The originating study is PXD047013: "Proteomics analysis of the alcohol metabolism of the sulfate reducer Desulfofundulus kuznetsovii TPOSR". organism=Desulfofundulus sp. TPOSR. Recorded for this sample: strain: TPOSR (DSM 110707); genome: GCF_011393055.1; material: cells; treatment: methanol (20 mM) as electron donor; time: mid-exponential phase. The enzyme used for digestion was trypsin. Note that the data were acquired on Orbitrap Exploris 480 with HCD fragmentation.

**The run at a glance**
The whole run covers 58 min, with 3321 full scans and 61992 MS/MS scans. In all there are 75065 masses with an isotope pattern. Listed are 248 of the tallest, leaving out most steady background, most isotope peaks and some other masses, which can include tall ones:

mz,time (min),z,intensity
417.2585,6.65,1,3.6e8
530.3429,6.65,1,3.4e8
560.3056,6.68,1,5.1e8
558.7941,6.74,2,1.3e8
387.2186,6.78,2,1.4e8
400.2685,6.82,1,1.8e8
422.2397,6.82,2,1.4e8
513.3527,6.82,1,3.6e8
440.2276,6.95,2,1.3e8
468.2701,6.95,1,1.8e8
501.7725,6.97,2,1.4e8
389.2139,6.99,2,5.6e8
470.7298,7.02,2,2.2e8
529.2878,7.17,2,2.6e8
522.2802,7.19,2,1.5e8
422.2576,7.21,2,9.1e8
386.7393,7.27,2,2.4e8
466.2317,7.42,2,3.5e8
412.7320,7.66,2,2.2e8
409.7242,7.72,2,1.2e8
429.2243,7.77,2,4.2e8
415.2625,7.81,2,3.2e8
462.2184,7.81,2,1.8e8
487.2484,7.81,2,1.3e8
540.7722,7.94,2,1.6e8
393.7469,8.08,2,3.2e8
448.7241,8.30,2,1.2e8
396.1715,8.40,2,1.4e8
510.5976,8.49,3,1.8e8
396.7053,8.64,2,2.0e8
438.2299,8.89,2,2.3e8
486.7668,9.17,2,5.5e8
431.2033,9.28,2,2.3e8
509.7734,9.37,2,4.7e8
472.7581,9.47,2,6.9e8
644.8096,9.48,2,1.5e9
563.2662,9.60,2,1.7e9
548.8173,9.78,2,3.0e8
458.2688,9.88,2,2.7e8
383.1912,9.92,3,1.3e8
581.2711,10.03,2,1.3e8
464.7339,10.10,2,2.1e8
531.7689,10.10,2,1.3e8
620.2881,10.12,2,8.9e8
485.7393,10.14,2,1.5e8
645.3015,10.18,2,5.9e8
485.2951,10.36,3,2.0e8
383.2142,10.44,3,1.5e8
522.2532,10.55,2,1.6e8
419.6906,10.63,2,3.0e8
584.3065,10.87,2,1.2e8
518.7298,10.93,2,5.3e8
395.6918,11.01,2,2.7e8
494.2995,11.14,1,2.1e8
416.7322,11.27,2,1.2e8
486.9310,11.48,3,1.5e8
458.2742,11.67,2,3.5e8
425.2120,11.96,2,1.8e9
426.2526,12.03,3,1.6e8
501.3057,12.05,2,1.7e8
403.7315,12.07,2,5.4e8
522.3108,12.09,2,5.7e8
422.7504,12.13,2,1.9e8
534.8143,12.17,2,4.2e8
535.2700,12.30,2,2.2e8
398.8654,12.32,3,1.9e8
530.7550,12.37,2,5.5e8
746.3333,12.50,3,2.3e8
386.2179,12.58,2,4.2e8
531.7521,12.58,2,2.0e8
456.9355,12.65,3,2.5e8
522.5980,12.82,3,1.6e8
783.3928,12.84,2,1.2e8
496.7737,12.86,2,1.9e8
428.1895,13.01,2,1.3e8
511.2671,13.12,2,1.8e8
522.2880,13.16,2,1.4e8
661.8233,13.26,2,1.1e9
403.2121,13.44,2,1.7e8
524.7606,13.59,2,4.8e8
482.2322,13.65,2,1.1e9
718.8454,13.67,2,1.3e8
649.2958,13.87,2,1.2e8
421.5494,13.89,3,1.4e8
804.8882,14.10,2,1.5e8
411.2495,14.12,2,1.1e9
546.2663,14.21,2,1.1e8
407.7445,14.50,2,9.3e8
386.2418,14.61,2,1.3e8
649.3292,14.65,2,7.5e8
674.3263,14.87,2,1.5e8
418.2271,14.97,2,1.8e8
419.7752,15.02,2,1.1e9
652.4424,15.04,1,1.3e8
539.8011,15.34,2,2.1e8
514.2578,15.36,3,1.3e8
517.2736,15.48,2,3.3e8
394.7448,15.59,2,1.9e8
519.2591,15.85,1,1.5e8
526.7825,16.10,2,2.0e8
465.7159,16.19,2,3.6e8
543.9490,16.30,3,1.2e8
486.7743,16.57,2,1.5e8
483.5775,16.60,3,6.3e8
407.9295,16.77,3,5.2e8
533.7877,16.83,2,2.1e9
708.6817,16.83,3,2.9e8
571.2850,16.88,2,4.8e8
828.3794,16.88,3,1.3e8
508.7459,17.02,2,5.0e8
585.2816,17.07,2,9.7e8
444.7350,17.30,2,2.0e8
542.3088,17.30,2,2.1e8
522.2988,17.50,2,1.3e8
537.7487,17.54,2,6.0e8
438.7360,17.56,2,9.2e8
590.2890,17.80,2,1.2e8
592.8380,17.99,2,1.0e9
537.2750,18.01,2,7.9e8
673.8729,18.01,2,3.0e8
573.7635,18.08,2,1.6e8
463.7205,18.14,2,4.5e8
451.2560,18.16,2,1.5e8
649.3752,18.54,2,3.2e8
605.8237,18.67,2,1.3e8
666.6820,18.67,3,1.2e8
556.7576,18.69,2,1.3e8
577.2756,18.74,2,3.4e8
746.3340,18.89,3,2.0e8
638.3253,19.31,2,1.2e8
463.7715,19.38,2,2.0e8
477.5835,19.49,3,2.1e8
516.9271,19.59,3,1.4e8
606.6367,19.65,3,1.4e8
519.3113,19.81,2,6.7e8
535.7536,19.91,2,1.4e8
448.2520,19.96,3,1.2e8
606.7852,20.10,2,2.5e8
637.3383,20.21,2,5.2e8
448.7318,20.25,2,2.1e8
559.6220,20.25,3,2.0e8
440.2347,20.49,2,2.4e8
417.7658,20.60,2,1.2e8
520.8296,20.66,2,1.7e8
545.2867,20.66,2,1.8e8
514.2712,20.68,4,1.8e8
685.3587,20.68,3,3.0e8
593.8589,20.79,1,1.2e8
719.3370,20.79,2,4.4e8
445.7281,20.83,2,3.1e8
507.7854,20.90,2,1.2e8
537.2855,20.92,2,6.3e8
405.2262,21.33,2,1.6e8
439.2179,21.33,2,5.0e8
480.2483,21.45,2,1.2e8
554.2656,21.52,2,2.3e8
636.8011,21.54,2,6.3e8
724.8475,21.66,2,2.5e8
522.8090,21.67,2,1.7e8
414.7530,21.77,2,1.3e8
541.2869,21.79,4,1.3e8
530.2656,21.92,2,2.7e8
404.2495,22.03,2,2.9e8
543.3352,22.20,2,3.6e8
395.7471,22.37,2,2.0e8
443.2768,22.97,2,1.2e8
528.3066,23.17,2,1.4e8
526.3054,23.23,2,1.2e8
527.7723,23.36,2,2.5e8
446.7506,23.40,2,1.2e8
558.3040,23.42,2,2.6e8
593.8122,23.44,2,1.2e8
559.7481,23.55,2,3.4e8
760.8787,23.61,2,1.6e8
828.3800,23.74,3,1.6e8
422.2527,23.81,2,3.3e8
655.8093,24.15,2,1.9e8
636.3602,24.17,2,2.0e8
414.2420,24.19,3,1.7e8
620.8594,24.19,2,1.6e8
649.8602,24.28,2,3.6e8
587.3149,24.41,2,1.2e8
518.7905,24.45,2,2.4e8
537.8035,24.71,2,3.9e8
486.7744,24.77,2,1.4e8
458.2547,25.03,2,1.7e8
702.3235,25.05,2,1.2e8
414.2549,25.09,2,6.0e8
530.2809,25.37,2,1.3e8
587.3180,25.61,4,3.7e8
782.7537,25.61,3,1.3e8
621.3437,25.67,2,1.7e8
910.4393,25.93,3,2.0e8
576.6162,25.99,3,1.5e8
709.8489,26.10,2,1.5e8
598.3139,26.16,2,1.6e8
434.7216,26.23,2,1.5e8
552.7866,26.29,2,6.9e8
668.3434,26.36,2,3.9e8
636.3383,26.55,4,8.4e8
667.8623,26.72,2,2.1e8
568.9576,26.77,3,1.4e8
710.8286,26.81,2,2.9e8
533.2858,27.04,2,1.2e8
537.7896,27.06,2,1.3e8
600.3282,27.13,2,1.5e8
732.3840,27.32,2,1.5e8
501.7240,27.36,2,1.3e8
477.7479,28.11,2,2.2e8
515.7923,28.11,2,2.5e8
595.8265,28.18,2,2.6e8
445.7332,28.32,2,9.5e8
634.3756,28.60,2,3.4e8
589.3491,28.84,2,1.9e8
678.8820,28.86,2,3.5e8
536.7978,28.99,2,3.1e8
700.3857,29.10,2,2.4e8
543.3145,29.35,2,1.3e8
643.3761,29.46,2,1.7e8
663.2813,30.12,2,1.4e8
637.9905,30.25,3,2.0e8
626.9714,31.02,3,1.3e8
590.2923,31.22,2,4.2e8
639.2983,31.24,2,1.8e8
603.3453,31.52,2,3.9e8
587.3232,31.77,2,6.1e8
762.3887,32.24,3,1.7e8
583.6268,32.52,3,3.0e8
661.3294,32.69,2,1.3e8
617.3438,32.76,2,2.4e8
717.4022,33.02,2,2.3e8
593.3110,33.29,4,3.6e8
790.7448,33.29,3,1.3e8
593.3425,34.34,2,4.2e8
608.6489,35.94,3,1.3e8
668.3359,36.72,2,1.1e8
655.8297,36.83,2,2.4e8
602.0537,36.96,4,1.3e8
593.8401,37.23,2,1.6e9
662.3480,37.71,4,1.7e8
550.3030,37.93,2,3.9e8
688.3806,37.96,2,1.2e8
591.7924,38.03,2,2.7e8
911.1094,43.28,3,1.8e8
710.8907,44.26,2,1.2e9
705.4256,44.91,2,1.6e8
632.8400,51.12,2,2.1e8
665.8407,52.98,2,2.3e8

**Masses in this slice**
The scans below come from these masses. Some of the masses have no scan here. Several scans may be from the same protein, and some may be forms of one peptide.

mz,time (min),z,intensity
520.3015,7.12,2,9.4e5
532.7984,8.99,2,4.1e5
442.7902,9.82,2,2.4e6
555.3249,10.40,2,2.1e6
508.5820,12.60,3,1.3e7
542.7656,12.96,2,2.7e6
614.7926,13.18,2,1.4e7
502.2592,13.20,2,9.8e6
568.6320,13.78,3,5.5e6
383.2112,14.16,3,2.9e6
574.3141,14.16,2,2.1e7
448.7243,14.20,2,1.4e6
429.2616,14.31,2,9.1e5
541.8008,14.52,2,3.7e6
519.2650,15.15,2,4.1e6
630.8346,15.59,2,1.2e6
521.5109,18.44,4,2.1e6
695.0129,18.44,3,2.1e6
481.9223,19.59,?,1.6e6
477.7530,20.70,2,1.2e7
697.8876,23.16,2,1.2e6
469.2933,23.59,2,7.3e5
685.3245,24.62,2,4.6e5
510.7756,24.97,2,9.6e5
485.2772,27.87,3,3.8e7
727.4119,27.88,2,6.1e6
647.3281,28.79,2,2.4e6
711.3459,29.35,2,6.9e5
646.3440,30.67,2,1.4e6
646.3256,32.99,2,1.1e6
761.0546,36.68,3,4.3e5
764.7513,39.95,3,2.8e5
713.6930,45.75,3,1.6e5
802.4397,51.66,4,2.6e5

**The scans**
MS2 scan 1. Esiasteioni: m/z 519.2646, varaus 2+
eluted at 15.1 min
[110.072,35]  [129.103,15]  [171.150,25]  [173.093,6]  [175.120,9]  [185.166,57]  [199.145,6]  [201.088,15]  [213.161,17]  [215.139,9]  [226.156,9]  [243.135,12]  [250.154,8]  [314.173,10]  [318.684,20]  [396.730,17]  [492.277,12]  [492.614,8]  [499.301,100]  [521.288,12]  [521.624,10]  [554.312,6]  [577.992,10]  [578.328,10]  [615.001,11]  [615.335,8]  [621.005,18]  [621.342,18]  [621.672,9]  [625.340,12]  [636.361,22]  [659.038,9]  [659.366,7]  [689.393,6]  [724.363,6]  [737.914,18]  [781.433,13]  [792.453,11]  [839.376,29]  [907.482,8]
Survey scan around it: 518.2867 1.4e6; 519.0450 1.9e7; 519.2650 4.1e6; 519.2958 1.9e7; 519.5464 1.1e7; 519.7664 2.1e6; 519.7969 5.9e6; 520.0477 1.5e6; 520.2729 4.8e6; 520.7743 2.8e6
Candidates:
* VVDADYEVK, 90%
Peak annotations: y1-H2O (129.10), a2 (171.15), b2 (199.15), b3 (314.17), y6 (724.36), y7 (839.38)

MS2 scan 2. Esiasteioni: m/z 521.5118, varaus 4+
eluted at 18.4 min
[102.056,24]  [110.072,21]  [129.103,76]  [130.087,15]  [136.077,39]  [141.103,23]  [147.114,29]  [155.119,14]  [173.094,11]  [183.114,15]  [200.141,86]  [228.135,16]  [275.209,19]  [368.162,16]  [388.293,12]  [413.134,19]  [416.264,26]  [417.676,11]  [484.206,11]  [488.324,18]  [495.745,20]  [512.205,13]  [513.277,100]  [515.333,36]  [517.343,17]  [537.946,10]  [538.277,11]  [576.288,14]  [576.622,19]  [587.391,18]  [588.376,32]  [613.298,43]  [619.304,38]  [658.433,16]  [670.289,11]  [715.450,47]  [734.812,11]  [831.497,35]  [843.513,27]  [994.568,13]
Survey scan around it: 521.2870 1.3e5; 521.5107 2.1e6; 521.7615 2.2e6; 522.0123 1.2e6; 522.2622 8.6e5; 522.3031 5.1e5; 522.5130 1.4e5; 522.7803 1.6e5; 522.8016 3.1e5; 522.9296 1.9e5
Candidates:
* NIEDDHLDHYGSVAEIKK, 99%
Peak annotations: E immonium (102.06), H immonium (110.07), y1-H2O (129.10), y1-NH3 (130.09), Y immonium (136.08), y1 (147.11), a2 (200.14), b2 (228.14), y2 (275.21), y3 (388.29), y4 (517.34), y14+++ (537.95), y14+++ isotope (538.28), y15+++ (576.29), y15+++ isotope (576.62), y5 (588.38), y16+++ (619.30), y8 (831.50), y9 (994.57)

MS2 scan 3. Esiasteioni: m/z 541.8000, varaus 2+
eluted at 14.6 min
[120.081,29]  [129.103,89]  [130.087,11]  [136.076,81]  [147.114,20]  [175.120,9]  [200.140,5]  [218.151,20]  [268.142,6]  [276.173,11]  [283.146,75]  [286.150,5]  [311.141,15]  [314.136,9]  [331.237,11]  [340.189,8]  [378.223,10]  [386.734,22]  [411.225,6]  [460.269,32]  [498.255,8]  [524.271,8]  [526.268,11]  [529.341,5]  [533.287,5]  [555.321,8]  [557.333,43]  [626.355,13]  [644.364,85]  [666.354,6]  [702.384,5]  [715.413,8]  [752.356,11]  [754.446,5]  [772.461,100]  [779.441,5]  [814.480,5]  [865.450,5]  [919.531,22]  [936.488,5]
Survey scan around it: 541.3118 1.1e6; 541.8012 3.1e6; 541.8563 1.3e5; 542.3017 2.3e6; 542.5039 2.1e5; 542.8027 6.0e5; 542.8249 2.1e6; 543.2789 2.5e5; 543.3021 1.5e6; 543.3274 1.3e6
Candidates:
* YFKSPEIAK, 99%
Peak annotations: F immonium (120.08), y1-H2O (129.10), y1-NH3 (130.09), Y immonium (136.08), y1 (147.11), y2-H2O (200.14), y2 (218.15), internal FK (276.17), a2 (283.15), b2 (311.14), internal SPE (314.14), y3 (331.24), internal PEI (340.19), y7-NH3++ (378.22), y7++ (386.73), internal PEIA (411.23), y8++ (460.27), b4 (526.27), p-NH3++ (533.29), y5 (557.33), y6-H2O (626.36), y6 (644.36), y7-H2O (754.45), y7 (772.46), b7 (865.45), y8 (919.53), b8 (936.49)

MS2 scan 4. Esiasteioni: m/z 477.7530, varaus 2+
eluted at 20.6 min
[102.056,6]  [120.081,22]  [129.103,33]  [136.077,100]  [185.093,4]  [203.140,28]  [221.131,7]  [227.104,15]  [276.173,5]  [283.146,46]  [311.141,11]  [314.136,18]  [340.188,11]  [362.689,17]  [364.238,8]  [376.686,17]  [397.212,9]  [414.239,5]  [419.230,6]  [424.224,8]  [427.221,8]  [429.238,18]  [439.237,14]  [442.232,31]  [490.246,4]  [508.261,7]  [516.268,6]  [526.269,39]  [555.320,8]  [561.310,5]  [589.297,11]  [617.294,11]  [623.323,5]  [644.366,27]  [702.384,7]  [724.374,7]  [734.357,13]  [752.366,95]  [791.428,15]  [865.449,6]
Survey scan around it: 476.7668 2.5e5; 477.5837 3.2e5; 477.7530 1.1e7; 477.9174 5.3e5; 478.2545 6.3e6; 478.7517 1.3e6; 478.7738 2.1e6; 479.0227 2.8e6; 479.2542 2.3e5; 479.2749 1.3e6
Compared with scan 3, the neutral mass is about 128.09 Da lighter. The peaks in common include that scan's b2, b4 and b7. Moved by the same mass: that scan's y3 to 203.14 (y2 here), y5 to 429.24 (y4 here), y6 to 516.27 (y5 here), y7 to 644.37 (y6 here), y8 to 791.43 (y7 here).
Candidates:
* YFKSPEIA, 99%
Peak annotations: E immonium (102.06), F immonium (120.08), Y immonium (136.08), internal SP (185.09), y2 (203.14), internal PE (227.10), internal FK (276.17), a2 (283.15), b2 (311.14), internal SPE (314.14), internal PEI (340.19), b6++ (376.69), b7-H2O++ (424.22), internal SPEI (427.22), y4 (429.24), b3 (439.24), internal KSPE (442.23), b4-H2O (508.26), y5 (516.27), b4 (526.27), b5 (623.32), y6 (644.37), a6 (724.37), b6-H2O (734.36), b6 (752.37), y7 (791.43), b7 (865.45)

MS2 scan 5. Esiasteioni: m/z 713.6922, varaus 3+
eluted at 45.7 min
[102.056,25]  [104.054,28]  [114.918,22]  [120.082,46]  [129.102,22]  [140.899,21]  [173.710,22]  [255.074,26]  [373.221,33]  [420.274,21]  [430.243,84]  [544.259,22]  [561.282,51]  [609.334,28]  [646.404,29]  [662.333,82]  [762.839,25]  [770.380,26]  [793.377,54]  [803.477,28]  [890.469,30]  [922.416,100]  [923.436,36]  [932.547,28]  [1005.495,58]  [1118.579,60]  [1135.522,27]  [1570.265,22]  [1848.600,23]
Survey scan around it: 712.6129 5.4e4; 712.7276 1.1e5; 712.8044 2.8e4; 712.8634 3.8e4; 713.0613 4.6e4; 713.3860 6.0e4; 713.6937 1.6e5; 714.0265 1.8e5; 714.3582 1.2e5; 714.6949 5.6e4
Candidates:
* AKFEELTADLVEMTMGPTR, 99%
Peak annotations: E immonium (102.06), M immonium (104.05), F immonium (120.08), y3 (373.22), y4 (430.24), y5-NH3 (544.26), y5 (561.28), b11++ (609.33), y6 (662.33), y7 (793.38), b8 (890.47), y8 (922.42), b17-H2O++ (923.44), b9 (1005.50), b10 (1118.58)

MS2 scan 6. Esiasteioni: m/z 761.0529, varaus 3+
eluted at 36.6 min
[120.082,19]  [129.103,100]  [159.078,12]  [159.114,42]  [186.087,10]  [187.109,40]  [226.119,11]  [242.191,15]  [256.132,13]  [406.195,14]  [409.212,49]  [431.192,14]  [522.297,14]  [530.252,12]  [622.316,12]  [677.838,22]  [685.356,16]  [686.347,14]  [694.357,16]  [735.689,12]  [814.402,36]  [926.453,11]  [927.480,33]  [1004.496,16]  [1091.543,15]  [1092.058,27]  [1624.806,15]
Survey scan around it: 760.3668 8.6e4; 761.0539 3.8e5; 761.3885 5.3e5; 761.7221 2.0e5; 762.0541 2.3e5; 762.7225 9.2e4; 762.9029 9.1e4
Candidates:
* VSSAGQKPDLENQLEYLKDF, 90%
Peak annotations: F immonium (120.08), internal SA (159.08), a2 (159.11), internal GQ (186.09), b2 (187.11), b3-H2O (256.13), y3 (409.21), y4 (522.30), b6 (530.25), b13++ (677.84), y5 (685.36), y6 (814.40), y7 (927.48), y17++ (1004.50), y19++ (1091.54)

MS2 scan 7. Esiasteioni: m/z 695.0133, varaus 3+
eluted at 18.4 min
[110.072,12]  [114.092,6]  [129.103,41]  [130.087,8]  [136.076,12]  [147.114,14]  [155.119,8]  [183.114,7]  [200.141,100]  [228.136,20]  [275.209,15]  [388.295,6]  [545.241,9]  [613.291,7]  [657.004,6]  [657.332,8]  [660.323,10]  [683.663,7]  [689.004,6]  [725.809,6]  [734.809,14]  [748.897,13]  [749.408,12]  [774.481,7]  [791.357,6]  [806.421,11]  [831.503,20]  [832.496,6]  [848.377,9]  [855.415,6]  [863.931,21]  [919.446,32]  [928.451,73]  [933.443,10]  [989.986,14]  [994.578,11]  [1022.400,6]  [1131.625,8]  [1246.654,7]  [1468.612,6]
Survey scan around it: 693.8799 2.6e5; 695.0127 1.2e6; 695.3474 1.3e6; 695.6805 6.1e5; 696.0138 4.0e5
The same neutral mass as scan 2, at another charge and at about the same time. The peaks in common include scan 2's b2, y1, y2, y3, y8 and y9.
Candidates:
* NIEDDHLDHYGSVAEIKK, 99%
Peak annotations: H immonium (110.07), y1-H2O (129.10), y1-NH3 (130.09), Y immonium (136.08), y1 (147.11), a2 (200.14), b2 (228.14), y2 (275.21), y3 (388.30), b9++ (545.24), y17+++ (657.00), p-H2O+++ (689.00), y13++ (748.90), y7 (774.48), y14++ (806.42), y8 (831.50), b15++ (848.38), y15-NH3++ (855.42), y15++ (863.93), y16-H2O++ (919.45), y16++ (928.45), y9 (994.58), y10 (1131.63), y11 (1246.65)

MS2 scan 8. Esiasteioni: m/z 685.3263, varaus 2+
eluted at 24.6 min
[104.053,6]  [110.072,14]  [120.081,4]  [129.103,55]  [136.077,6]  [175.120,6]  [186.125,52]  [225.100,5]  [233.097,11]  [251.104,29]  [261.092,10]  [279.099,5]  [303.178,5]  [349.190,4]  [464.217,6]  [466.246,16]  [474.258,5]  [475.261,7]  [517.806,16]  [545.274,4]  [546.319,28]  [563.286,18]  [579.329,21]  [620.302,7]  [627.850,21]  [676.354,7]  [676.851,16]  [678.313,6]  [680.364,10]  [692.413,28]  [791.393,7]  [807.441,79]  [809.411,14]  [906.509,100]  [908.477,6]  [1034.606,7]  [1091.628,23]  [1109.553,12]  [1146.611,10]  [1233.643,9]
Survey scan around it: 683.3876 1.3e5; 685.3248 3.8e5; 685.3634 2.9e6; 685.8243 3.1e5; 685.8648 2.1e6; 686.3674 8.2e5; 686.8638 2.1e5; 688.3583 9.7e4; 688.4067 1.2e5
Candidates:
* MESNVEGSFLEK, 85%
Peak annotations: M immonium (104.05), F immonium (120.08), y1-H2O (129.10), a2 (233.10), b2 (261.09), y6 (680.36), y7-H2O (791.39), y7 (809.41), y8 (908.48), y10 (1109.55)

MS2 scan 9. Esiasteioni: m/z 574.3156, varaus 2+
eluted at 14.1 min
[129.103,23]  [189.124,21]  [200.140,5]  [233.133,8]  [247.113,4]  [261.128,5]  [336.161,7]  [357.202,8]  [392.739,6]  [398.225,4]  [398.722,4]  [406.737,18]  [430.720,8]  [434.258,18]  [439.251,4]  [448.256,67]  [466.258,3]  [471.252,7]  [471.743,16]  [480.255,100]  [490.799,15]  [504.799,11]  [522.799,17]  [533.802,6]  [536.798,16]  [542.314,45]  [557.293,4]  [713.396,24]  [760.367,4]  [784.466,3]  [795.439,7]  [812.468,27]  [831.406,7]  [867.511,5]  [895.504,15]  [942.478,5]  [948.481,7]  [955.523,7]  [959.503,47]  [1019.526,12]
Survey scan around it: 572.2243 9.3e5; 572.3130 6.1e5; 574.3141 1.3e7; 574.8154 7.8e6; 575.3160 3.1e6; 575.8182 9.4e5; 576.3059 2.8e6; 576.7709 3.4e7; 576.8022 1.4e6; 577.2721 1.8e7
Candidates:
* KAIREDVM(+15.99)IG, 99%
Peak annotations: y2 (189.12), b2 (200.14), internal M(+15.99)I-CO (233.13), internal VM(+15.99) (247.11), internal M(+15.99)I (261.13), y3 (336.16), b6++ (357.20), b7-NH3++ (398.23), b7++ (406.74), b8-H2O++ (471.25), b8-NH3++ (471.74), b8++ (480.26), b9++ (536.80), p-CH4SO++ (542.31), b6 (713.40), a7 (784.47), b7-NH3 (795.44), b7 (812.47), b8-CH4SO (895.50), b8-NH3 (942.48), y8 (948.48), y9-CH4SO (955.52), b8 (959.50), y9 (1019.53)

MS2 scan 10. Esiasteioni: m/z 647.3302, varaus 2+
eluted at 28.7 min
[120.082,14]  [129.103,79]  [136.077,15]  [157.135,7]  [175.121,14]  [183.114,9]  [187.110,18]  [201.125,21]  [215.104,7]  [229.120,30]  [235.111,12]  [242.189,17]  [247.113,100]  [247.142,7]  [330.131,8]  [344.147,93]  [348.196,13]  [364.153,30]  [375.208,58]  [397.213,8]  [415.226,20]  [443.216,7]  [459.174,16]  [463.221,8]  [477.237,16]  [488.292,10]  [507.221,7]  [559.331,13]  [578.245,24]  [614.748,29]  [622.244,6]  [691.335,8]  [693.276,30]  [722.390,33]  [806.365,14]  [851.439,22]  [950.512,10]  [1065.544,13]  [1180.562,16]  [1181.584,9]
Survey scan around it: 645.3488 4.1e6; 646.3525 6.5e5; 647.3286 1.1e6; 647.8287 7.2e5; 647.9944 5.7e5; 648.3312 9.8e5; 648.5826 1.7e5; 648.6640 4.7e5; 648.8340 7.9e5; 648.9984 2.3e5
Candidates:
* IDDVEYAIKPM, 99%
Peak annotations: Y immonium (136.08), internal DV-CO (187.11), a2 (201.13), internal DV (215.10), b2 (229.12), internal YA (235.11), internal IK (242.19), y2 (247.11), internal DDV (330.13), b3 (344.15), internal YAI (348.20), internal EYA (364.15), y3 (375.21), b4 (443.22), internal DDVE (459.17), internal VEYA (463.22), internal EYAI (477.24), y4 (488.29), y5 (559.33), y6 (722.39), b7 (806.37), y7 (851.44), y8 (950.51), y9 (1065.54), y10 (1180.56)

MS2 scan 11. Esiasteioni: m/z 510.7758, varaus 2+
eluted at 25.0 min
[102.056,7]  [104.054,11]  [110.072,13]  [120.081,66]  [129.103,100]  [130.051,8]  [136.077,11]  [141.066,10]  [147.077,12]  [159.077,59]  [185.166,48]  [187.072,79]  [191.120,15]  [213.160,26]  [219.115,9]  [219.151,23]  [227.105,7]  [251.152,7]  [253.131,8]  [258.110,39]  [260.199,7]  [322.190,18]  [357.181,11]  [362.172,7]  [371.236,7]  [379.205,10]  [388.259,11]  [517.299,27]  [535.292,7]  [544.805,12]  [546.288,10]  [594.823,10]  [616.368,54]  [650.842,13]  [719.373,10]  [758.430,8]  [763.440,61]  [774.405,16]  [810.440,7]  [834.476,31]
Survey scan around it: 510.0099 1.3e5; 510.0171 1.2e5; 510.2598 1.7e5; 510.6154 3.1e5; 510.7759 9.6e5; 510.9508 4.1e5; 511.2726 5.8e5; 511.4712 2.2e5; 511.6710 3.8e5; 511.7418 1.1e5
Candidates:
* DAAFVEQLK, 99%
Peak annotations: E immonium (102.06), F immonium (120.08), y1-H2O (129.10), a2 (159.08), b2 (187.07), internal AF-CO (191.12), internal AF (219.12), b3 (258.11), y2 (260.20), internal VEQ (357.18), y3-NH3 (371.24), y3 (388.26), y4 (517.30), y5 (616.37), y6 (763.44), y7 (834.48)

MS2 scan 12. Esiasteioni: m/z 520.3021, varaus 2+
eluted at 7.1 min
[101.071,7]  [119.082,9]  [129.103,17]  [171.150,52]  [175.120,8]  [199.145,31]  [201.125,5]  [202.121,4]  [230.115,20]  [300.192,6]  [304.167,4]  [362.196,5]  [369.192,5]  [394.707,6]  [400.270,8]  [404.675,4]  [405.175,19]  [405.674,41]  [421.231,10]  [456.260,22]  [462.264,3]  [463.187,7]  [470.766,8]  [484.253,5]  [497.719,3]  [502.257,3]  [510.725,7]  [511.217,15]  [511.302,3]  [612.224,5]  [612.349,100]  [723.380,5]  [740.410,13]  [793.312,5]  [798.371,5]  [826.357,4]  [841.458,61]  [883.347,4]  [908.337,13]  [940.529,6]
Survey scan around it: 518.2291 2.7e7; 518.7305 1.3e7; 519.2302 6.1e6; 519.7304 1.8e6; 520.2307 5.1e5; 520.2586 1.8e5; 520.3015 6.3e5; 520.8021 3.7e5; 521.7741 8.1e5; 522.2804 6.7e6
Candidates:
* VVTQPDRPK, 99%
Peak annotations: Q immonium (101.07), y1-H2O (129.10), a2 (171.15), b2 (199.15), internal VT (201.13), internal TQ-CO (202.12), internal TQ (230.12), b3 (300.19), y6-NH3++ (362.20), internal PDR (369.19), y3 (400.27), y7++ (421.23), y8++ (470.77), y5 (612.35), y6-NH3 (723.38), y6 (740.41), y7 (841.46), y8 (940.53)

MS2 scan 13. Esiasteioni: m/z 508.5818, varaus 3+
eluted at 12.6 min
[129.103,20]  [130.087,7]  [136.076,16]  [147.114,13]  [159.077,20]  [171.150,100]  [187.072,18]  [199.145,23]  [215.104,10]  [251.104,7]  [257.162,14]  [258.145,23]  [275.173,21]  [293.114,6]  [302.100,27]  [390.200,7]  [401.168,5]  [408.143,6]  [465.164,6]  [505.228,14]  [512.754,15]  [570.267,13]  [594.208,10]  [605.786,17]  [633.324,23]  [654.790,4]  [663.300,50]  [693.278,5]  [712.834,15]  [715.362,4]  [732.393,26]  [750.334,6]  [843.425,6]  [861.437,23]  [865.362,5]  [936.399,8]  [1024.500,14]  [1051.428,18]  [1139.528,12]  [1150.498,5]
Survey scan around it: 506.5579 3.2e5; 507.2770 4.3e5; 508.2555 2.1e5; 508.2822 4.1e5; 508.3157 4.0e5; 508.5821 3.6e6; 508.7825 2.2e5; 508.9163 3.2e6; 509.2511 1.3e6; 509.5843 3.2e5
Candidates:
* VVDADYEVKDDQK, 99%
Peak annotations: y1-H2O (129.10), y1-NH3 (130.09), Y immonium (136.08), y1 (147.11), internal DA-CO (159.08), a2 (171.15), internal DA (187.07), b2 (199.15), internal VD (215.10), y2-H2O (257.16), y2-NH3 (258.15), y2 (275.17), internal YE (293.11), internal DAD (302.10), y3 (390.20), internal VDAD (401.17), internal DYE (408.14), internal DADY (465.16), y4 (505.23), y8++ (512.75), y9++ (570.27), y10++ (605.79), y5 (633.32), y11-NH3++ (654.79), b6 (663.30), y12++ (712.83), y6-NH3 (715.36), y6 (732.39), y7-H2O (843.43), y7 (861.44), y8 (1024.50), y9 (1139.53)

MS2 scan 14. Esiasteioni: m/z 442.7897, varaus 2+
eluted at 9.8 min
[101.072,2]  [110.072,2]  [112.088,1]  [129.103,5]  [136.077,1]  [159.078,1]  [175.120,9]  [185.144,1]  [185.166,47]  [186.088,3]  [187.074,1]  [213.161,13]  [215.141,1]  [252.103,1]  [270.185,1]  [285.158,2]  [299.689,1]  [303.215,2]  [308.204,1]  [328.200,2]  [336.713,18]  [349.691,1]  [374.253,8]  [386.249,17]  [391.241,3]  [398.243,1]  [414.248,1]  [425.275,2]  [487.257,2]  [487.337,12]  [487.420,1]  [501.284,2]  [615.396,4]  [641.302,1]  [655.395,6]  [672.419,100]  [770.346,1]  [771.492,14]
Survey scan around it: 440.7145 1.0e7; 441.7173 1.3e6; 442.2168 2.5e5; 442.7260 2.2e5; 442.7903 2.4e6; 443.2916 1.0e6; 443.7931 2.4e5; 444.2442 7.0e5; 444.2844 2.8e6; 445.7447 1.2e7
Candidates:
* LVGQLAKR, 99%
Peak annotations: Q immonium (101.07), R-NH3 immonium (112.09), y1 (175.12), a2 (185.17), internal GQ (186.09), b2 (213.16), b3 (270.19), internal VGQ (285.16), y5-NH3++ (299.69), y2 (303.22), y5++ (308.20), y6-NH3++ (328.20), y6++ (336.71), y3 (374.25), y7++ (386.25), b4 (398.24), y4 (487.34), y5 (615.40), y6-NH3 (655.40), y6 (672.42), y7 (771.49)

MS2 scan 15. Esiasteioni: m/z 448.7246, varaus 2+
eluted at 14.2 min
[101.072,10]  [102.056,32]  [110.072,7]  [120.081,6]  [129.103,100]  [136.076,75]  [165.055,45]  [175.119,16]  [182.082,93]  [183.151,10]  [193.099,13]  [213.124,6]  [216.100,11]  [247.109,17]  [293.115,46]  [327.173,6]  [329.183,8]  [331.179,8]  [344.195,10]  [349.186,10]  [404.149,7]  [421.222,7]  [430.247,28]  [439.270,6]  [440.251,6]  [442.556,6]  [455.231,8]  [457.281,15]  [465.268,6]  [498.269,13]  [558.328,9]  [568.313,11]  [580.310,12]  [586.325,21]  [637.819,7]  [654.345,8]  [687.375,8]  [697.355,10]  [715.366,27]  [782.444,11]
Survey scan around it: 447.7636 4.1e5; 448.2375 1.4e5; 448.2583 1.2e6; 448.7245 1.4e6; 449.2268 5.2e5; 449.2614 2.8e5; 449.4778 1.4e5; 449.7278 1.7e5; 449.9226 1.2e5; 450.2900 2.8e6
Candidates:
* KSQLEEY, 95%
Peak annotations: Q immonium (101.07), E immonium (102.06), Y immonium (136.08), y1 (182.08), internal SQ (216.10), y2-H2O (293.12), b3-NH3 (327.17), internal SQL (329.18), b3 (344.20), b6-H2O++ (349.19), b4-H2O (439.27), b4-NH3 (440.25), b4 (457.28), a5 (558.33), b5-H2O (568.31), b5 (586.33), a6 (687.38), b6-H2O (697.36), b6 (715.37)

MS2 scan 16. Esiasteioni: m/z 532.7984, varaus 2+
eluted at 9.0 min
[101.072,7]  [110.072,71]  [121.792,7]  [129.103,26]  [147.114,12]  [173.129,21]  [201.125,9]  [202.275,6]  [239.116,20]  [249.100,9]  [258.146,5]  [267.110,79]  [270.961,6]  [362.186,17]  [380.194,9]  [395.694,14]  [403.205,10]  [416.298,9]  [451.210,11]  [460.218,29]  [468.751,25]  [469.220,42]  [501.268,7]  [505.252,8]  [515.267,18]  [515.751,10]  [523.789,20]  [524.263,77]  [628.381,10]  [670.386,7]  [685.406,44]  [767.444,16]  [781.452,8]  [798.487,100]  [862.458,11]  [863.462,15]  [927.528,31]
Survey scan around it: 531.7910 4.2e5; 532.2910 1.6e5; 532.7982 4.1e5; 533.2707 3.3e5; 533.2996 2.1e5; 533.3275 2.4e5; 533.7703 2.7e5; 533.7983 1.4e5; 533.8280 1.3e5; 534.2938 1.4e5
Candidates:
* HELGPDRIK, 99%
Peak annotations: H immonium (110.07), y1-H2O (129.10), y1 (147.11), a2 (239.12), b2-H2O (249.10), b2 (267.11), b3-H2O (362.19), b3 (380.19), b7++ (403.21), y3 (416.30), p-H2O++ (523.79), y5 (628.38), y6 (685.41), y7-NH3 (781.45), y7 (798.49), y8 (927.53)

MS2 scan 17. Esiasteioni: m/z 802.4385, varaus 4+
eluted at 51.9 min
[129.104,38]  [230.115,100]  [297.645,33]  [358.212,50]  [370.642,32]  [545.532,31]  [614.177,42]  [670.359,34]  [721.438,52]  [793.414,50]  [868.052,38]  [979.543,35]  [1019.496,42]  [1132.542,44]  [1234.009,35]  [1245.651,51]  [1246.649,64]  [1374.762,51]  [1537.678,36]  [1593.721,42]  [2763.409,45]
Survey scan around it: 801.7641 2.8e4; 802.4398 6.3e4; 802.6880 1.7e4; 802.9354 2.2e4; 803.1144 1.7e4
Candidates: no reliable match

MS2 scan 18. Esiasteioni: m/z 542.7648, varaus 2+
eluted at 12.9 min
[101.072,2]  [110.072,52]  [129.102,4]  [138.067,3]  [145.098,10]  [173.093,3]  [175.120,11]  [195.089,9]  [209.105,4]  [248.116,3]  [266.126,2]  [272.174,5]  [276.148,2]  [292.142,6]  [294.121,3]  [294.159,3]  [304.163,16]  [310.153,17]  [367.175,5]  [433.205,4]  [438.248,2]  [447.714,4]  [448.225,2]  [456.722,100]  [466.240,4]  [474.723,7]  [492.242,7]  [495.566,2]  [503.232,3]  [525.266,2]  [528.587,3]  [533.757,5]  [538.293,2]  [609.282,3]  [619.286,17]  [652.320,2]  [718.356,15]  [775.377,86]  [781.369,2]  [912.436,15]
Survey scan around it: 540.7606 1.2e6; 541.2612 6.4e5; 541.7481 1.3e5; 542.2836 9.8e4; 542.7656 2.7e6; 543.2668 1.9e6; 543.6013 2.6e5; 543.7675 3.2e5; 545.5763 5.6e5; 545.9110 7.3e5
Candidates:
* TAHGVWEER, 99%
Peak annotations: H immonium (110.07), a2 (145.10), b2 (173.09), y1 (175.12), internal HG (195.09), internal AH (209.11), internal AHG (266.13), b3-H2O (292.14), internal HGV (294.16), y2 (304.16), b3 (310.15), b4 (367.18), y3 (433.21), a5 (438.25), y7-H2O++ (447.71), y7++ (456.72), b5 (466.24), y8++ (492.24), p-H2O++ (533.76), y4 (619.29), b6 (652.32), y5 (718.36), y6 (775.38), b7 (781.37), y7 (912.44)

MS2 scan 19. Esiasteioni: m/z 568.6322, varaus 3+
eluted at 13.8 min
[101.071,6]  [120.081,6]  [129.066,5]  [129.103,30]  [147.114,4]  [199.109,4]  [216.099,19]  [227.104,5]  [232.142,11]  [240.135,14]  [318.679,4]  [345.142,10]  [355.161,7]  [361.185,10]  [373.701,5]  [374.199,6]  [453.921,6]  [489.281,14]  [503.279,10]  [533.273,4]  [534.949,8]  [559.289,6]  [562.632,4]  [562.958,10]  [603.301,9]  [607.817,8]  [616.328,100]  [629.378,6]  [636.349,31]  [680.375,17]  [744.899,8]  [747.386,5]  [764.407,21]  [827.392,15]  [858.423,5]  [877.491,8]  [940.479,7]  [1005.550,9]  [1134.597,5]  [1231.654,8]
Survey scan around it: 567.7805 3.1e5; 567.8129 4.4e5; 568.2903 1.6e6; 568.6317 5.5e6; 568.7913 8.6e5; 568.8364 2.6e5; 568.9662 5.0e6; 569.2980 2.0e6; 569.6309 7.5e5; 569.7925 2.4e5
Candidates:
* TNEKPEGALQFKEGR, 99%
Peak annotations: Q immonium (101.07), F immonium (120.08), internal GA (129.07), internal PE-CO (199.11), b2 (216.10), internal PE (227.10), y2 (232.14), y5++ (318.68), b3 (345.14), internal PEGA (355.16), y3 (361.19), y6-H2O++ (373.70), y6-NH3++ (374.20), y12+++ (453.92), y4 (489.28), y9++ (503.28), internal QFKE (533.27), y14+++ (534.95), y10-NH3++ (559.29), p-H2O+++ (562.63), p-NH3+++ (562.96), y11-NH3++ (607.82), y11++ (616.33), y5 (636.35), y12++ (680.38), y13++ (744.90), y6-NH3 (747.39), y6 (764.41), b8 (827.39), y7 (877.49), b9 (940.48), y9 (1005.55), y10 (1134.60), y11 (1231.65)

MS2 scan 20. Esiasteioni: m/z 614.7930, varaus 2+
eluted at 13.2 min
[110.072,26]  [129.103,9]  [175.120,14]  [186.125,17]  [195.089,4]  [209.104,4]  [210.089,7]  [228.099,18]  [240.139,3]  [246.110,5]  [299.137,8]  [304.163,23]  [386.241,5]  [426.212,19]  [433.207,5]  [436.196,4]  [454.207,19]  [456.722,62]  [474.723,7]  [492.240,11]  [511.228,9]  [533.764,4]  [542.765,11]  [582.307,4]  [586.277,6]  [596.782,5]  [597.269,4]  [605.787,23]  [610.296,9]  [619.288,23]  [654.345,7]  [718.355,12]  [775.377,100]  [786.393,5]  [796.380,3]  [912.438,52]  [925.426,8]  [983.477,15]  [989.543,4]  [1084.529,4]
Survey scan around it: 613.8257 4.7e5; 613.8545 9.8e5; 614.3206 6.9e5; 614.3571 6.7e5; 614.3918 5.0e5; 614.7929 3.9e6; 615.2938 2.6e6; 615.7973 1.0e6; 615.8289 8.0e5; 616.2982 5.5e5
Compared with scan 18, the neutral mass is about 144.06 Da heavier. The peaks in common include that scan's y2, y3, y4, y5, y6, y7, y7++ and y8++. Moved by the same mass: that scan's b3 to 454.21 (b5 here), b4 to 511.23 (b6 here), b5 to 610.30 (b7 here), b6 to 796.38 (b8 here), b7 to 925.43 (b9 here).
Candidates:
* GSTAHGVWEER, 99%
Peak annotations: H immonium (110.07), y1 (175.12), internal HG (195.09), internal AH (209.10), b3-H2O (228.10), b3 (246.11), b4-H2O (299.14), y2 (304.16), a5 (426.21), y3 (433.21), b5-H2O (436.20), b5 (454.21), y7++ (456.72), y8++ (492.24), b6 (511.23), y9-H2O++ (533.76), y9++ (542.77), a7 (582.31), y10++ (586.28), p-H2O++ (605.79), b7 (610.30), y4 (619.29), y5 (718.36), y6 (775.38), b8 (796.38), y7 (912.44), b9 (925.43), y8 (983.48), y9 (1084.53)

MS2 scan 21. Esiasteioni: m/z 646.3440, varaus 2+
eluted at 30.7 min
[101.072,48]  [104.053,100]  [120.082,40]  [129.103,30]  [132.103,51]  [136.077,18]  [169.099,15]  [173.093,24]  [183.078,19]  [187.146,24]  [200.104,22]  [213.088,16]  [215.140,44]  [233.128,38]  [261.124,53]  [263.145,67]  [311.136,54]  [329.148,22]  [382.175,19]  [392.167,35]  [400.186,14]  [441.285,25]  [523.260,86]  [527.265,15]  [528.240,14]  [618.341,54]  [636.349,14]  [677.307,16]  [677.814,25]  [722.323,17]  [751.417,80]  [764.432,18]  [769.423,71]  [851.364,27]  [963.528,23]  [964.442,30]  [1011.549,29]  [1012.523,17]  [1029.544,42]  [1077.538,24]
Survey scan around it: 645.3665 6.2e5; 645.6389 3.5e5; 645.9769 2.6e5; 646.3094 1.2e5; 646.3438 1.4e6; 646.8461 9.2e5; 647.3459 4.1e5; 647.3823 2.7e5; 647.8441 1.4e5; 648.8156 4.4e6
Candidates:
* EAQAQKIPYML, 99%
Peak annotations: Q immonium (101.07), M immonium (104.05), y1 (132.10), Y immonium (136.08), a2 (173.09), b2-H2O (183.08), internal AQ (200.10), internal PY-CO (233.13), internal PY (261.12), y2 (263.15), b3-H2O (311.14), b3 (329.15), b4-H2O (382.18), internal PYM (392.17), b4 (400.19), internal AQKI (441.29), y4 (523.26), b5 (528.24), y5 (636.35), b7-H2O (751.42), y6 (764.43), b7 (769.42), y8 (963.53), b9-H2O (1011.55), b9-NH3 (1012.52), b9 (1029.54)

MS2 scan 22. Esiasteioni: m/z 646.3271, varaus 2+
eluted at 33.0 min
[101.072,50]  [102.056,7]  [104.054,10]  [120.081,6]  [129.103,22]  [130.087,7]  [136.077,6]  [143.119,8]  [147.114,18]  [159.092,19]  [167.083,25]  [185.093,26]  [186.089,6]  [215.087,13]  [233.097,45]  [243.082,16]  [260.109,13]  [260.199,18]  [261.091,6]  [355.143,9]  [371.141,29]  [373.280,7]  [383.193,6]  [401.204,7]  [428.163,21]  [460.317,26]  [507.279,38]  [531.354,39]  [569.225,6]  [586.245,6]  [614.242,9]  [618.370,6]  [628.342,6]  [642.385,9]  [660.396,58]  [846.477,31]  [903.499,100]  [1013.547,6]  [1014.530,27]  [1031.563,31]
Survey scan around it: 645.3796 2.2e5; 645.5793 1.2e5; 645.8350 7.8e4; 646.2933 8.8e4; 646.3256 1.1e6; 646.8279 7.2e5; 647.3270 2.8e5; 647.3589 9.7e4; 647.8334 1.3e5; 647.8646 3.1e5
Candidates:
* EMQGWEASLLK, 99%
Peak annotations: Q immonium (101.07), a1 (102.06), M immonium (104.05), y1-H2O (129.10), y1-NH3 (130.09), y1 (147.11), W immonium (159.09), internal QG (186.09), a2 (233.10), b2-H2O (243.08), internal MQ (260.11), y2 (260.20), b2 (261.09), b3-H2O (371.14), y3 (373.28), internal EASL (401.20), b4-H2O (428.16), y4 (460.32), y9-H2O++ (507.28), y5 (531.35), b5-H2O (614.24), y6-H2O (642.39), y6 (660.40), y7 (846.48), y8 (903.50), y9-H2O (1013.55), y9-NH3 (1014.53), y9 (1031.56)

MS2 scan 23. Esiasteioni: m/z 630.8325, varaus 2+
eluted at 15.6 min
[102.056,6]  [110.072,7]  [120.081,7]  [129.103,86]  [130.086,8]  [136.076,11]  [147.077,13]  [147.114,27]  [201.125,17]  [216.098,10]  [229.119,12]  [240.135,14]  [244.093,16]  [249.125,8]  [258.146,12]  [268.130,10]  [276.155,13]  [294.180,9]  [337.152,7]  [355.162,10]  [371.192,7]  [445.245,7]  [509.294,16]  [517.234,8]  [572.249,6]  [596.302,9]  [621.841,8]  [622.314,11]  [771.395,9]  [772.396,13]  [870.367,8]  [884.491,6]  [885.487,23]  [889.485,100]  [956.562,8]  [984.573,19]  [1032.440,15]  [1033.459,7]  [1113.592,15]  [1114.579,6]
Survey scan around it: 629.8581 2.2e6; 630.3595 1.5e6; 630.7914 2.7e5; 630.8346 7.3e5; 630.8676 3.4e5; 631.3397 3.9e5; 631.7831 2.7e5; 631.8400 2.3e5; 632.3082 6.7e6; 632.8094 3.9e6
Candidates:
* NEKPEGALQFK, 60%
Peak annotations: E immonium (102.06), F immonium (120.08), y1-H2O (129.10), y1-NH3 (130.09), y1 (147.11), a2 (216.10), b2 (244.09), y2 (294.18), b3-NH3 (355.16), internal EGAL (371.19), y8++ (445.25), y9++ (509.29), p-H2O++ (621.84), p-NH3++ (622.31), y8 (889.49), b10 (1114.58)

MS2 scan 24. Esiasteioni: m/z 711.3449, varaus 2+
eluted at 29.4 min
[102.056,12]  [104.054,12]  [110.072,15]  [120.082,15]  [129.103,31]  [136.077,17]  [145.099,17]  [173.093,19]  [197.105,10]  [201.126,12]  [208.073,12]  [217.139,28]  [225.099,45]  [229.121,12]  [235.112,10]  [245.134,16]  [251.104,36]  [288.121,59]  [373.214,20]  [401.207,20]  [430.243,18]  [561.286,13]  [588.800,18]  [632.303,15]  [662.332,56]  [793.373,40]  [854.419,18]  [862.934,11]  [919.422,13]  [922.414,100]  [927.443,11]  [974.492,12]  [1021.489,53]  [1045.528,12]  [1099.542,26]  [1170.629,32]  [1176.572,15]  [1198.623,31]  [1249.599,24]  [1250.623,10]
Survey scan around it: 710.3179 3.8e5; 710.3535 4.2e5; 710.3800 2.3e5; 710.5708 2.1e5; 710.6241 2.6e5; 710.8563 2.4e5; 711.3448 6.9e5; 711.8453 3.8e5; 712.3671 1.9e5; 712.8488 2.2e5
Compared with scan 5, the neutral mass is about 717.38 Da lighter. Recurring here: that scan's y4, y5, y6, y7 and y8. Shifted by that mass: that scan's b8 to 173.09 (b2 here), b9 to 288.12 (b3 here), b10 to 401.21 (b4 here).
Candidates:
* TADLVEMTMGPTR, 99%
Peak annotations: E immonium (102.06), M immonium (104.05), a2 (145.10), b2 (173.09), internal DL-CO (201.13), internal DL (229.12), b3 (288.12), b4 (401.21), y4 (430.24), y5 (561.29), y6 (662.33), y7 (793.37), y8 (922.41), y9 (1021.49), y11 (1249.60)

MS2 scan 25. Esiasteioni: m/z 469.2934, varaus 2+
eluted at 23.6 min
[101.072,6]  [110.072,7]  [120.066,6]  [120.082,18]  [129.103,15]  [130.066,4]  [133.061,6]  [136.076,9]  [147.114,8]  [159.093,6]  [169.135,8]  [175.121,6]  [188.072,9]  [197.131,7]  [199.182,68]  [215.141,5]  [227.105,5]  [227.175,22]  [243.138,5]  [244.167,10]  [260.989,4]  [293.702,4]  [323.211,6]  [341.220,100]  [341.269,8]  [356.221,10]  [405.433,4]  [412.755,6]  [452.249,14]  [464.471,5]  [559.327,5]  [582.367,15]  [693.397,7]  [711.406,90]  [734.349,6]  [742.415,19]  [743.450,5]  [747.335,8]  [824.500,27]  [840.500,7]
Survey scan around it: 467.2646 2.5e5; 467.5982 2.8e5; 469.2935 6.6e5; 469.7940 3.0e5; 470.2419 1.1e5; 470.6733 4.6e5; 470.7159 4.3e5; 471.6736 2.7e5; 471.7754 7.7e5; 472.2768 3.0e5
Candidates:
* LLEIQPPK, 99%
Peak annotations: Q immonium (101.07), y1-H2O (129.10), y1 (147.11), a2 (199.18), internal LE-CO (215.14), b2 (227.18), internal LE (243.14), y2 (244.17), y3-H2O (323.21), y3 (341.22), b3 (356.22), y7++ (412.76), y4-NH3 (452.25), y5 (582.37), y6-H2O (693.40), y6 (711.41), y7 (824.50)

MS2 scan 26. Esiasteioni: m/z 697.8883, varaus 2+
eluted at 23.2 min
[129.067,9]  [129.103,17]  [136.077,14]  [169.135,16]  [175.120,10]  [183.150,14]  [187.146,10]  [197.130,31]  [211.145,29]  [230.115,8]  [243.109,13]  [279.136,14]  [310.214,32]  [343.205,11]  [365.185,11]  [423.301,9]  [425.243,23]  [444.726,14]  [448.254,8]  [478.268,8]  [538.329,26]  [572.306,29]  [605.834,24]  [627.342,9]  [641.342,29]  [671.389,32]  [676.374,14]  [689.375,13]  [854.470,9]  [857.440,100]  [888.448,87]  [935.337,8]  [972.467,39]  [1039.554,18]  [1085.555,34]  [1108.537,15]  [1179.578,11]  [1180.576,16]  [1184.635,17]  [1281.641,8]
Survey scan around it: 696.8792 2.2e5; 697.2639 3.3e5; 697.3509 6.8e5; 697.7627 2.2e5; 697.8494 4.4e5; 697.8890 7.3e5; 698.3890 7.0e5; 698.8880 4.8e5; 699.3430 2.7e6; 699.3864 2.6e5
Candidates:
* LPVLDPSTPQEAK, 90%
Peak annotations: y1-H2O (129.10), internal PV-CO (169.14), a2 (183.15), internal PV (197.13), b2 (211.15), b3 (310.21), b4 (423.30), internal PVLD (425.24), b5 (538.33), y5 (572.31), y12++ (641.34), p-NH3++ (689.38), y8 (857.44), y9 (972.47), y10 (1085.56), y11 (1184.64)

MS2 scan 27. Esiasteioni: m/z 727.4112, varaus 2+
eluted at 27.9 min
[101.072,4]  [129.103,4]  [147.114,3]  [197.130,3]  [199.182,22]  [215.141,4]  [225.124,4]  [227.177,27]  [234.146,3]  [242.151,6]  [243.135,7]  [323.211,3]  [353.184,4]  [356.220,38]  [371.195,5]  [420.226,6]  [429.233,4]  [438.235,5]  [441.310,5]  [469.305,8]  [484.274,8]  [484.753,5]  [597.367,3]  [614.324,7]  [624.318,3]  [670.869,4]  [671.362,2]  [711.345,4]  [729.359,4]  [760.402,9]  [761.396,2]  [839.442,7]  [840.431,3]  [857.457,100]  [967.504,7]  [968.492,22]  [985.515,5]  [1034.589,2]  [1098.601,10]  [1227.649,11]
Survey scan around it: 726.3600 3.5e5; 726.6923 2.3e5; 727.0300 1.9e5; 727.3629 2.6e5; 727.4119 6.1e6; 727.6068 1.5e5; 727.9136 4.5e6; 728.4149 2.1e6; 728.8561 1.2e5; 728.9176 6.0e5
Against scan 25, the neutral mass is about 516.24 Da heavier. The peaks in common include scan 25's b2, b3 and y1. Shifted by that mass, divided by the ion's charge: that scan's y2 to 760.40 (y6 here), y3 to 857.46 (y7 here), y5 to 1098.60 (y9 here), y6 to 1227.65 (y10 here), y7++ to 670.87 (y11++ here).
Candidates:
* LLEIQPPKDWSK, 99%
Peak annotations: Q immonium (101.07), y1-H2O (129.10), y1 (147.11), a2 (199.18), internal LE-CO (215.14), internal LE-H2O (225.12), b2 (227.18), y2 (234.15), internal IQ (242.15), internal LE (243.14), internal PPK (323.21), internal EIQ-H2O (353.18), b3 (356.22), internal EIQ (371.20), y3 (420.23), y7++ (429.23), internal PPKD (438.24), a4 (441.31), b4 (469.31), y8-NH3++ (484.75), b5 (597.37), y10++ (614.32), internal PPKDW (624.32), y11++ (670.87), y6 (760.40), y7-H2O (839.44), y7-NH3 (840.43), y7 (857.46), y8-H2O (967.50), y8-NH3 (968.49), y8 (985.52), b9 (1034.59), y9 (1098.60), y10 (1227.65)

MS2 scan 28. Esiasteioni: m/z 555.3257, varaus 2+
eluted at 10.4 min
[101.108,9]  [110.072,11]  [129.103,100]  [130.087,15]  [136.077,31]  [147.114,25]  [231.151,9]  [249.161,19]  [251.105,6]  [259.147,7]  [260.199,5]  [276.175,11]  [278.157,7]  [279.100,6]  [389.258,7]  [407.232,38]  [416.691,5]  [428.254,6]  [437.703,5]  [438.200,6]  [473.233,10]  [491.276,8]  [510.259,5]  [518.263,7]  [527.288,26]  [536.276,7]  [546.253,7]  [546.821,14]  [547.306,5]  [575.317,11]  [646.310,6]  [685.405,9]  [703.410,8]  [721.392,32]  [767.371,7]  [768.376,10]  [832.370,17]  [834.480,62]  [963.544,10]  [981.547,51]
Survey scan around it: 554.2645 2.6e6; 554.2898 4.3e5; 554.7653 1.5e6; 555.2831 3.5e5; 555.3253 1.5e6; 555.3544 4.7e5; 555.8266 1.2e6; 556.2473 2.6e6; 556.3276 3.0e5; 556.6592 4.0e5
Candidates:
* KFLGKEPYK, 99%
Peak annotations: a1 (101.11), y1-H2O (129.10), y1-NH3 (130.09), Y immonium (136.08), y1 (147.11), b2-NH3 (259.15), b2 (276.18), b3 (389.26), y3 (407.23), internal LGKE (428.25), y8++ (491.28), y4-H2O (518.26), y4 (536.28), b6-H2O (685.41), b6 (703.41), y6 (721.39), y7 (834.48), b8 (963.54), y8 (981.55)

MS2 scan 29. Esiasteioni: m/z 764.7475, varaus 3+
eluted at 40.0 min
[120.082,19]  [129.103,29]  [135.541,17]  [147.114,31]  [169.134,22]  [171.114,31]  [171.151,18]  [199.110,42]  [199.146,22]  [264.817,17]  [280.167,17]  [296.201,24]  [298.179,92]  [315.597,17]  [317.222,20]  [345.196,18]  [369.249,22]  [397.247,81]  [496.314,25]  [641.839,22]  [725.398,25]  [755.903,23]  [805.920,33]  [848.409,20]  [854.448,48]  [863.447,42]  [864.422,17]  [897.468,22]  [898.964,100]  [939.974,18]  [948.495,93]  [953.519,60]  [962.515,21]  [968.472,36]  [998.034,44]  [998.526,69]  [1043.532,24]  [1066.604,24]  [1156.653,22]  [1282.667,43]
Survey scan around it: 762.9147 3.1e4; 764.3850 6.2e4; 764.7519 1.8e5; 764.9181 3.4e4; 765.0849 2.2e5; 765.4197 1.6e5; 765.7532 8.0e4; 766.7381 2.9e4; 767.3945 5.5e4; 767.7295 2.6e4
Candidates:
* TPVVVADTGGLSEIVEHGVDGLK, 99%
Peak annotations: y1-H2O (129.10), y1 (147.11), a2 (171.11), internal VV-CO (171.15), b2 (199.11), internal VV (199.15), b3-H2O (280.17), internal PVV (296.20), b3 (298.18), y3 (317.22), b4 (397.25), b5 (496.31), y12++ (641.84), y7 (725.40), y16++ (805.92), y8 (854.45), y17++ (863.45), b10 (897.47), y18++ (898.96), y19-NH3++ (939.97), y19++ (948.50), y9 (953.52), y20++ (998.03), y10 (1066.60), y12 (1282.67)

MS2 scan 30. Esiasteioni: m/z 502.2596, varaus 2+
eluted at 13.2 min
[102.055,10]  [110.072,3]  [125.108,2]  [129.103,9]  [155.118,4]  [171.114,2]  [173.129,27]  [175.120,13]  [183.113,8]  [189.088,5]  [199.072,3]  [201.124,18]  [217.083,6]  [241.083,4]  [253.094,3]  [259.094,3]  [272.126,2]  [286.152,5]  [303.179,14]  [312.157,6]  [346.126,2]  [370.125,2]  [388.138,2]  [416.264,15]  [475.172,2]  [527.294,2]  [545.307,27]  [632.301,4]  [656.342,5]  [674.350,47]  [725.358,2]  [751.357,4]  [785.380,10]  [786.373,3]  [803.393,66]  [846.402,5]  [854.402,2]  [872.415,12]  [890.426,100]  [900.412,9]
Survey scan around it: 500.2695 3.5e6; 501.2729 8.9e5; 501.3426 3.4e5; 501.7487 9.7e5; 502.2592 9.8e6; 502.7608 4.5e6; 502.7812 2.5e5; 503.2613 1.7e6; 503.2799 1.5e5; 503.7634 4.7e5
Candidates:
* LSEEEIQR, 99%
Peak annotations: E immonium (102.06), a2 (173.13), y1 (175.12), b2-H2O (183.11), internal SE-CO (189.09), internal SE-H2O (199.07), b2 (201.12), internal SE (217.08), internal EE-H2O (241.08), internal EE (259.09), y2-NH3 (286.15), y2 (303.18), b3-H2O (312.16), internal SEE (346.13), internal EEE-H2O (370.13), internal EEE (388.14), y3 (416.26), internal SEEE (475.17), y4-H2O (527.29), y4 (545.31), y5-H2O (656.34), y5 (674.35), y6-H2O (785.38), y6-NH3 (786.37), y6 (803.39), y7-H2O (872.42), y7 (890.43)

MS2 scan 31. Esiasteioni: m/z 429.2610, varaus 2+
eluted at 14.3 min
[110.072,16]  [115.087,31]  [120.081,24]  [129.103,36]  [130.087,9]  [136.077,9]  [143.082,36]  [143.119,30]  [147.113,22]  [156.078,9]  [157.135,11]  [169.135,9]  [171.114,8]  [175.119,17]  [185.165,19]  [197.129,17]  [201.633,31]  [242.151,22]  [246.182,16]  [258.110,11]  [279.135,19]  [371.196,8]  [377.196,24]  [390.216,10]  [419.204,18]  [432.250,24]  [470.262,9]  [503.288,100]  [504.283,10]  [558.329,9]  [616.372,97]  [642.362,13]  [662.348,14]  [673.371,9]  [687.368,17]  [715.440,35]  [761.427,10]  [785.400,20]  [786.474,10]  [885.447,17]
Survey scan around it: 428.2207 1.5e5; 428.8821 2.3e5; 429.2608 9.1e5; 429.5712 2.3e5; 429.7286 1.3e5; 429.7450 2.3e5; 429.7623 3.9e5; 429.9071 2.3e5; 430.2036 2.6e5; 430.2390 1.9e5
Candidates:
* AAVLAGEVK, 99%
Peak annotations: a2 (115.09), y1-H2O (129.10), y1-NH3 (130.09), b2 (143.08), internal AV-CO (143.12), y1 (147.11), internal AV (171.11), b3 (242.15), y2 (246.18), internal AGE (258.11), internal LAGE (371.20), y4 (432.25), y5 (503.29), y6 (616.37), y7 (715.44), y8 (786.47)

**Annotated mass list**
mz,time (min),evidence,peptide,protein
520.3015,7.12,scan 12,VVTQPDRPK,fmt
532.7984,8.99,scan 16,HELGPDRIK,Heterodisulfide reductase (A0A6N7ISK2)
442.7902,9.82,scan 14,LVGQLAKR,dnaK
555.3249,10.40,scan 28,KFLGKEPYK,dnaK
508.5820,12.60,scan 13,VVDADYEVKDDQK,dnaK
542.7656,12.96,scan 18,TAHGVWEER,Methylene-tetrahydrofolate reductase C terminal (A0A1M6DLW0)
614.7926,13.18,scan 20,GSTAHGVWEER,Methylene-tetrahydrofolate reductase C terminal (A0A1M6DLW0)
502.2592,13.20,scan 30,LSEEEIQR,dnaK
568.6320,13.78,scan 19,TNEKPEGALQFKEGR,"Uncharacterized conserved protein, DUF169 family (A0A1M6IIP1)"
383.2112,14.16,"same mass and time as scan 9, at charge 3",KAIREDVM(+15.99)IG,Methylene-tetrahydrofolate reductase C terminal (A0A1M6DLW0)
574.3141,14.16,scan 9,KAIREDVM(+15.99)IG,Methylene-tetrahydrofolate reductase C terminal (A0A1M6DLW0)
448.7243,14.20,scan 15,KSQLEEY,thrS
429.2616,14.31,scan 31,AAVLAGEVK,dnaK
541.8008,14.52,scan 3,YFKSPEIAK,"Uncharacterized conserved protein, DUF169 family (A0A1M6IIP1)"
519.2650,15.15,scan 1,VVDADYEVK,dnaK
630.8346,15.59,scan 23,NEKPEGALQFK (uncertain),"Uncharacterized conserved protein, DUF169 family (A0A1M6IIP1), if the peptide is right"
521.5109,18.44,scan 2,NIEDDHLDHYGSVAEIKK,murC
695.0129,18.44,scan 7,NIEDDHLDHYGSVAEIKK,murC
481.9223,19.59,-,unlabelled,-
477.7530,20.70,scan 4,YFKSPEIA,"Uncharacterized conserved protein, DUF169 family (A0A1M6IIP1)"
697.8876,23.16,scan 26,LPVLDPSTPQEAK,Indolepyruvate oxidoreductase subunit IorA (A0A1M6APK7)
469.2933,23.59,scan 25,LLEIQPPK,Methylene-tetrahydrofolate reductase C terminal (A0A1M6DLW0)
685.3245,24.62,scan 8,MESNVEGSFLEK,"Uncharacterized conserved protein, DUF169 family (A0A1M6IIP1)"
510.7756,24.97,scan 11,DAAFVEQLK,fmt
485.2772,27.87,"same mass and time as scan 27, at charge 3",LLEIQPPKDWSK,Methylene-tetrahydrofolate reductase C terminal (A0A1M6DLW0)
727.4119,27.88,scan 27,LLEIQPPKDWSK,Methylene-tetrahydrofolate reductase C terminal (A0A1M6DLW0)
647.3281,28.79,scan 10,IDDVEYAIKPM,thrS
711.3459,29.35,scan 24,TADLVEMTMGPTR,dnaK
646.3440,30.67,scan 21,EAQAQKIPYML,thrS
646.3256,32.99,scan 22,EMQGWEASLLK,Indolepyruvate oxidoreductase subunit IorA (A0A1M6APK7)
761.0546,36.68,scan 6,VSSAGQKPDLENQLEYLKDF,"DNA binding domain-containing protein, excisionase family (A0A1M6GEJ8)"
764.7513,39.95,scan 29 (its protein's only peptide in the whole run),TPVVVADTGGLSEIVEHGVDGLK,Glycosyltransferase involved in cell wall bisynthesis (A0A1M6K8I9) (rests on one peptide)
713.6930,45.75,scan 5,AKFEELTADLVEMTMGPTR,dnaK
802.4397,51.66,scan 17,unlabelled,-

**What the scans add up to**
- Scans 1, 5, 13, 14, 24, 28, 30 and 31: 8 peptides of Chaperone protein DnaK (dnaK, A0A1M6AB49, Desulfofundulus thermosubterraneus). These scans cover residues 49-56, 274-292, 326-334, 350-358, 478-485 and 596-608 of its 608 residues.
- Scans 3, 4, 8 and 19: 4 peptides of Uncharacterized conserved protein, DUF169 family (SAMN02745219_02339, A0A1M6IIP1, Desulfofundulus thermosubterraneus). These scans cover residues 21-35, 114-122 and 237-248 of its 264 residues. Scan 23 may belong here too.
- Scans 9, 18, 20, 25 and 27: 5 peptides of Methylene-tetrahydrofolate reductase C terminal (SAMN02745219_00965, A0A1M6DLW0, Desulfofundulus thermosubterraneus). These scans cover residues 121-131, 195-206 and 214-223 of its 223 residues.
- Scans 10, 15 and 21: 3 peptides of Threonine--tRNA ligase (thrS, A0A1M6F7E6, Desulfofundulus thermosubterraneus). These scans cover residues 225-231, 321-331 and 582-592 of its 636 residues.
- Scans 11 and 12: 2 peptides of Methionyl-tRNA formyltransferase (fmt, A0A1M6BPJ3, Desulfofundulus thermosubterraneus). These scans cover residues 29-37 and 67-75 of its 318 residues.
- Scans 22 and 26: 2 peptides of Indolepyruvate oxidoreductase subunit IorA (SAMN02745219_00227, A0A1M6APK7, Desulfofundulus thermosubterraneus). These scans cover residues 132-144 and 252-262 of its 606 residues.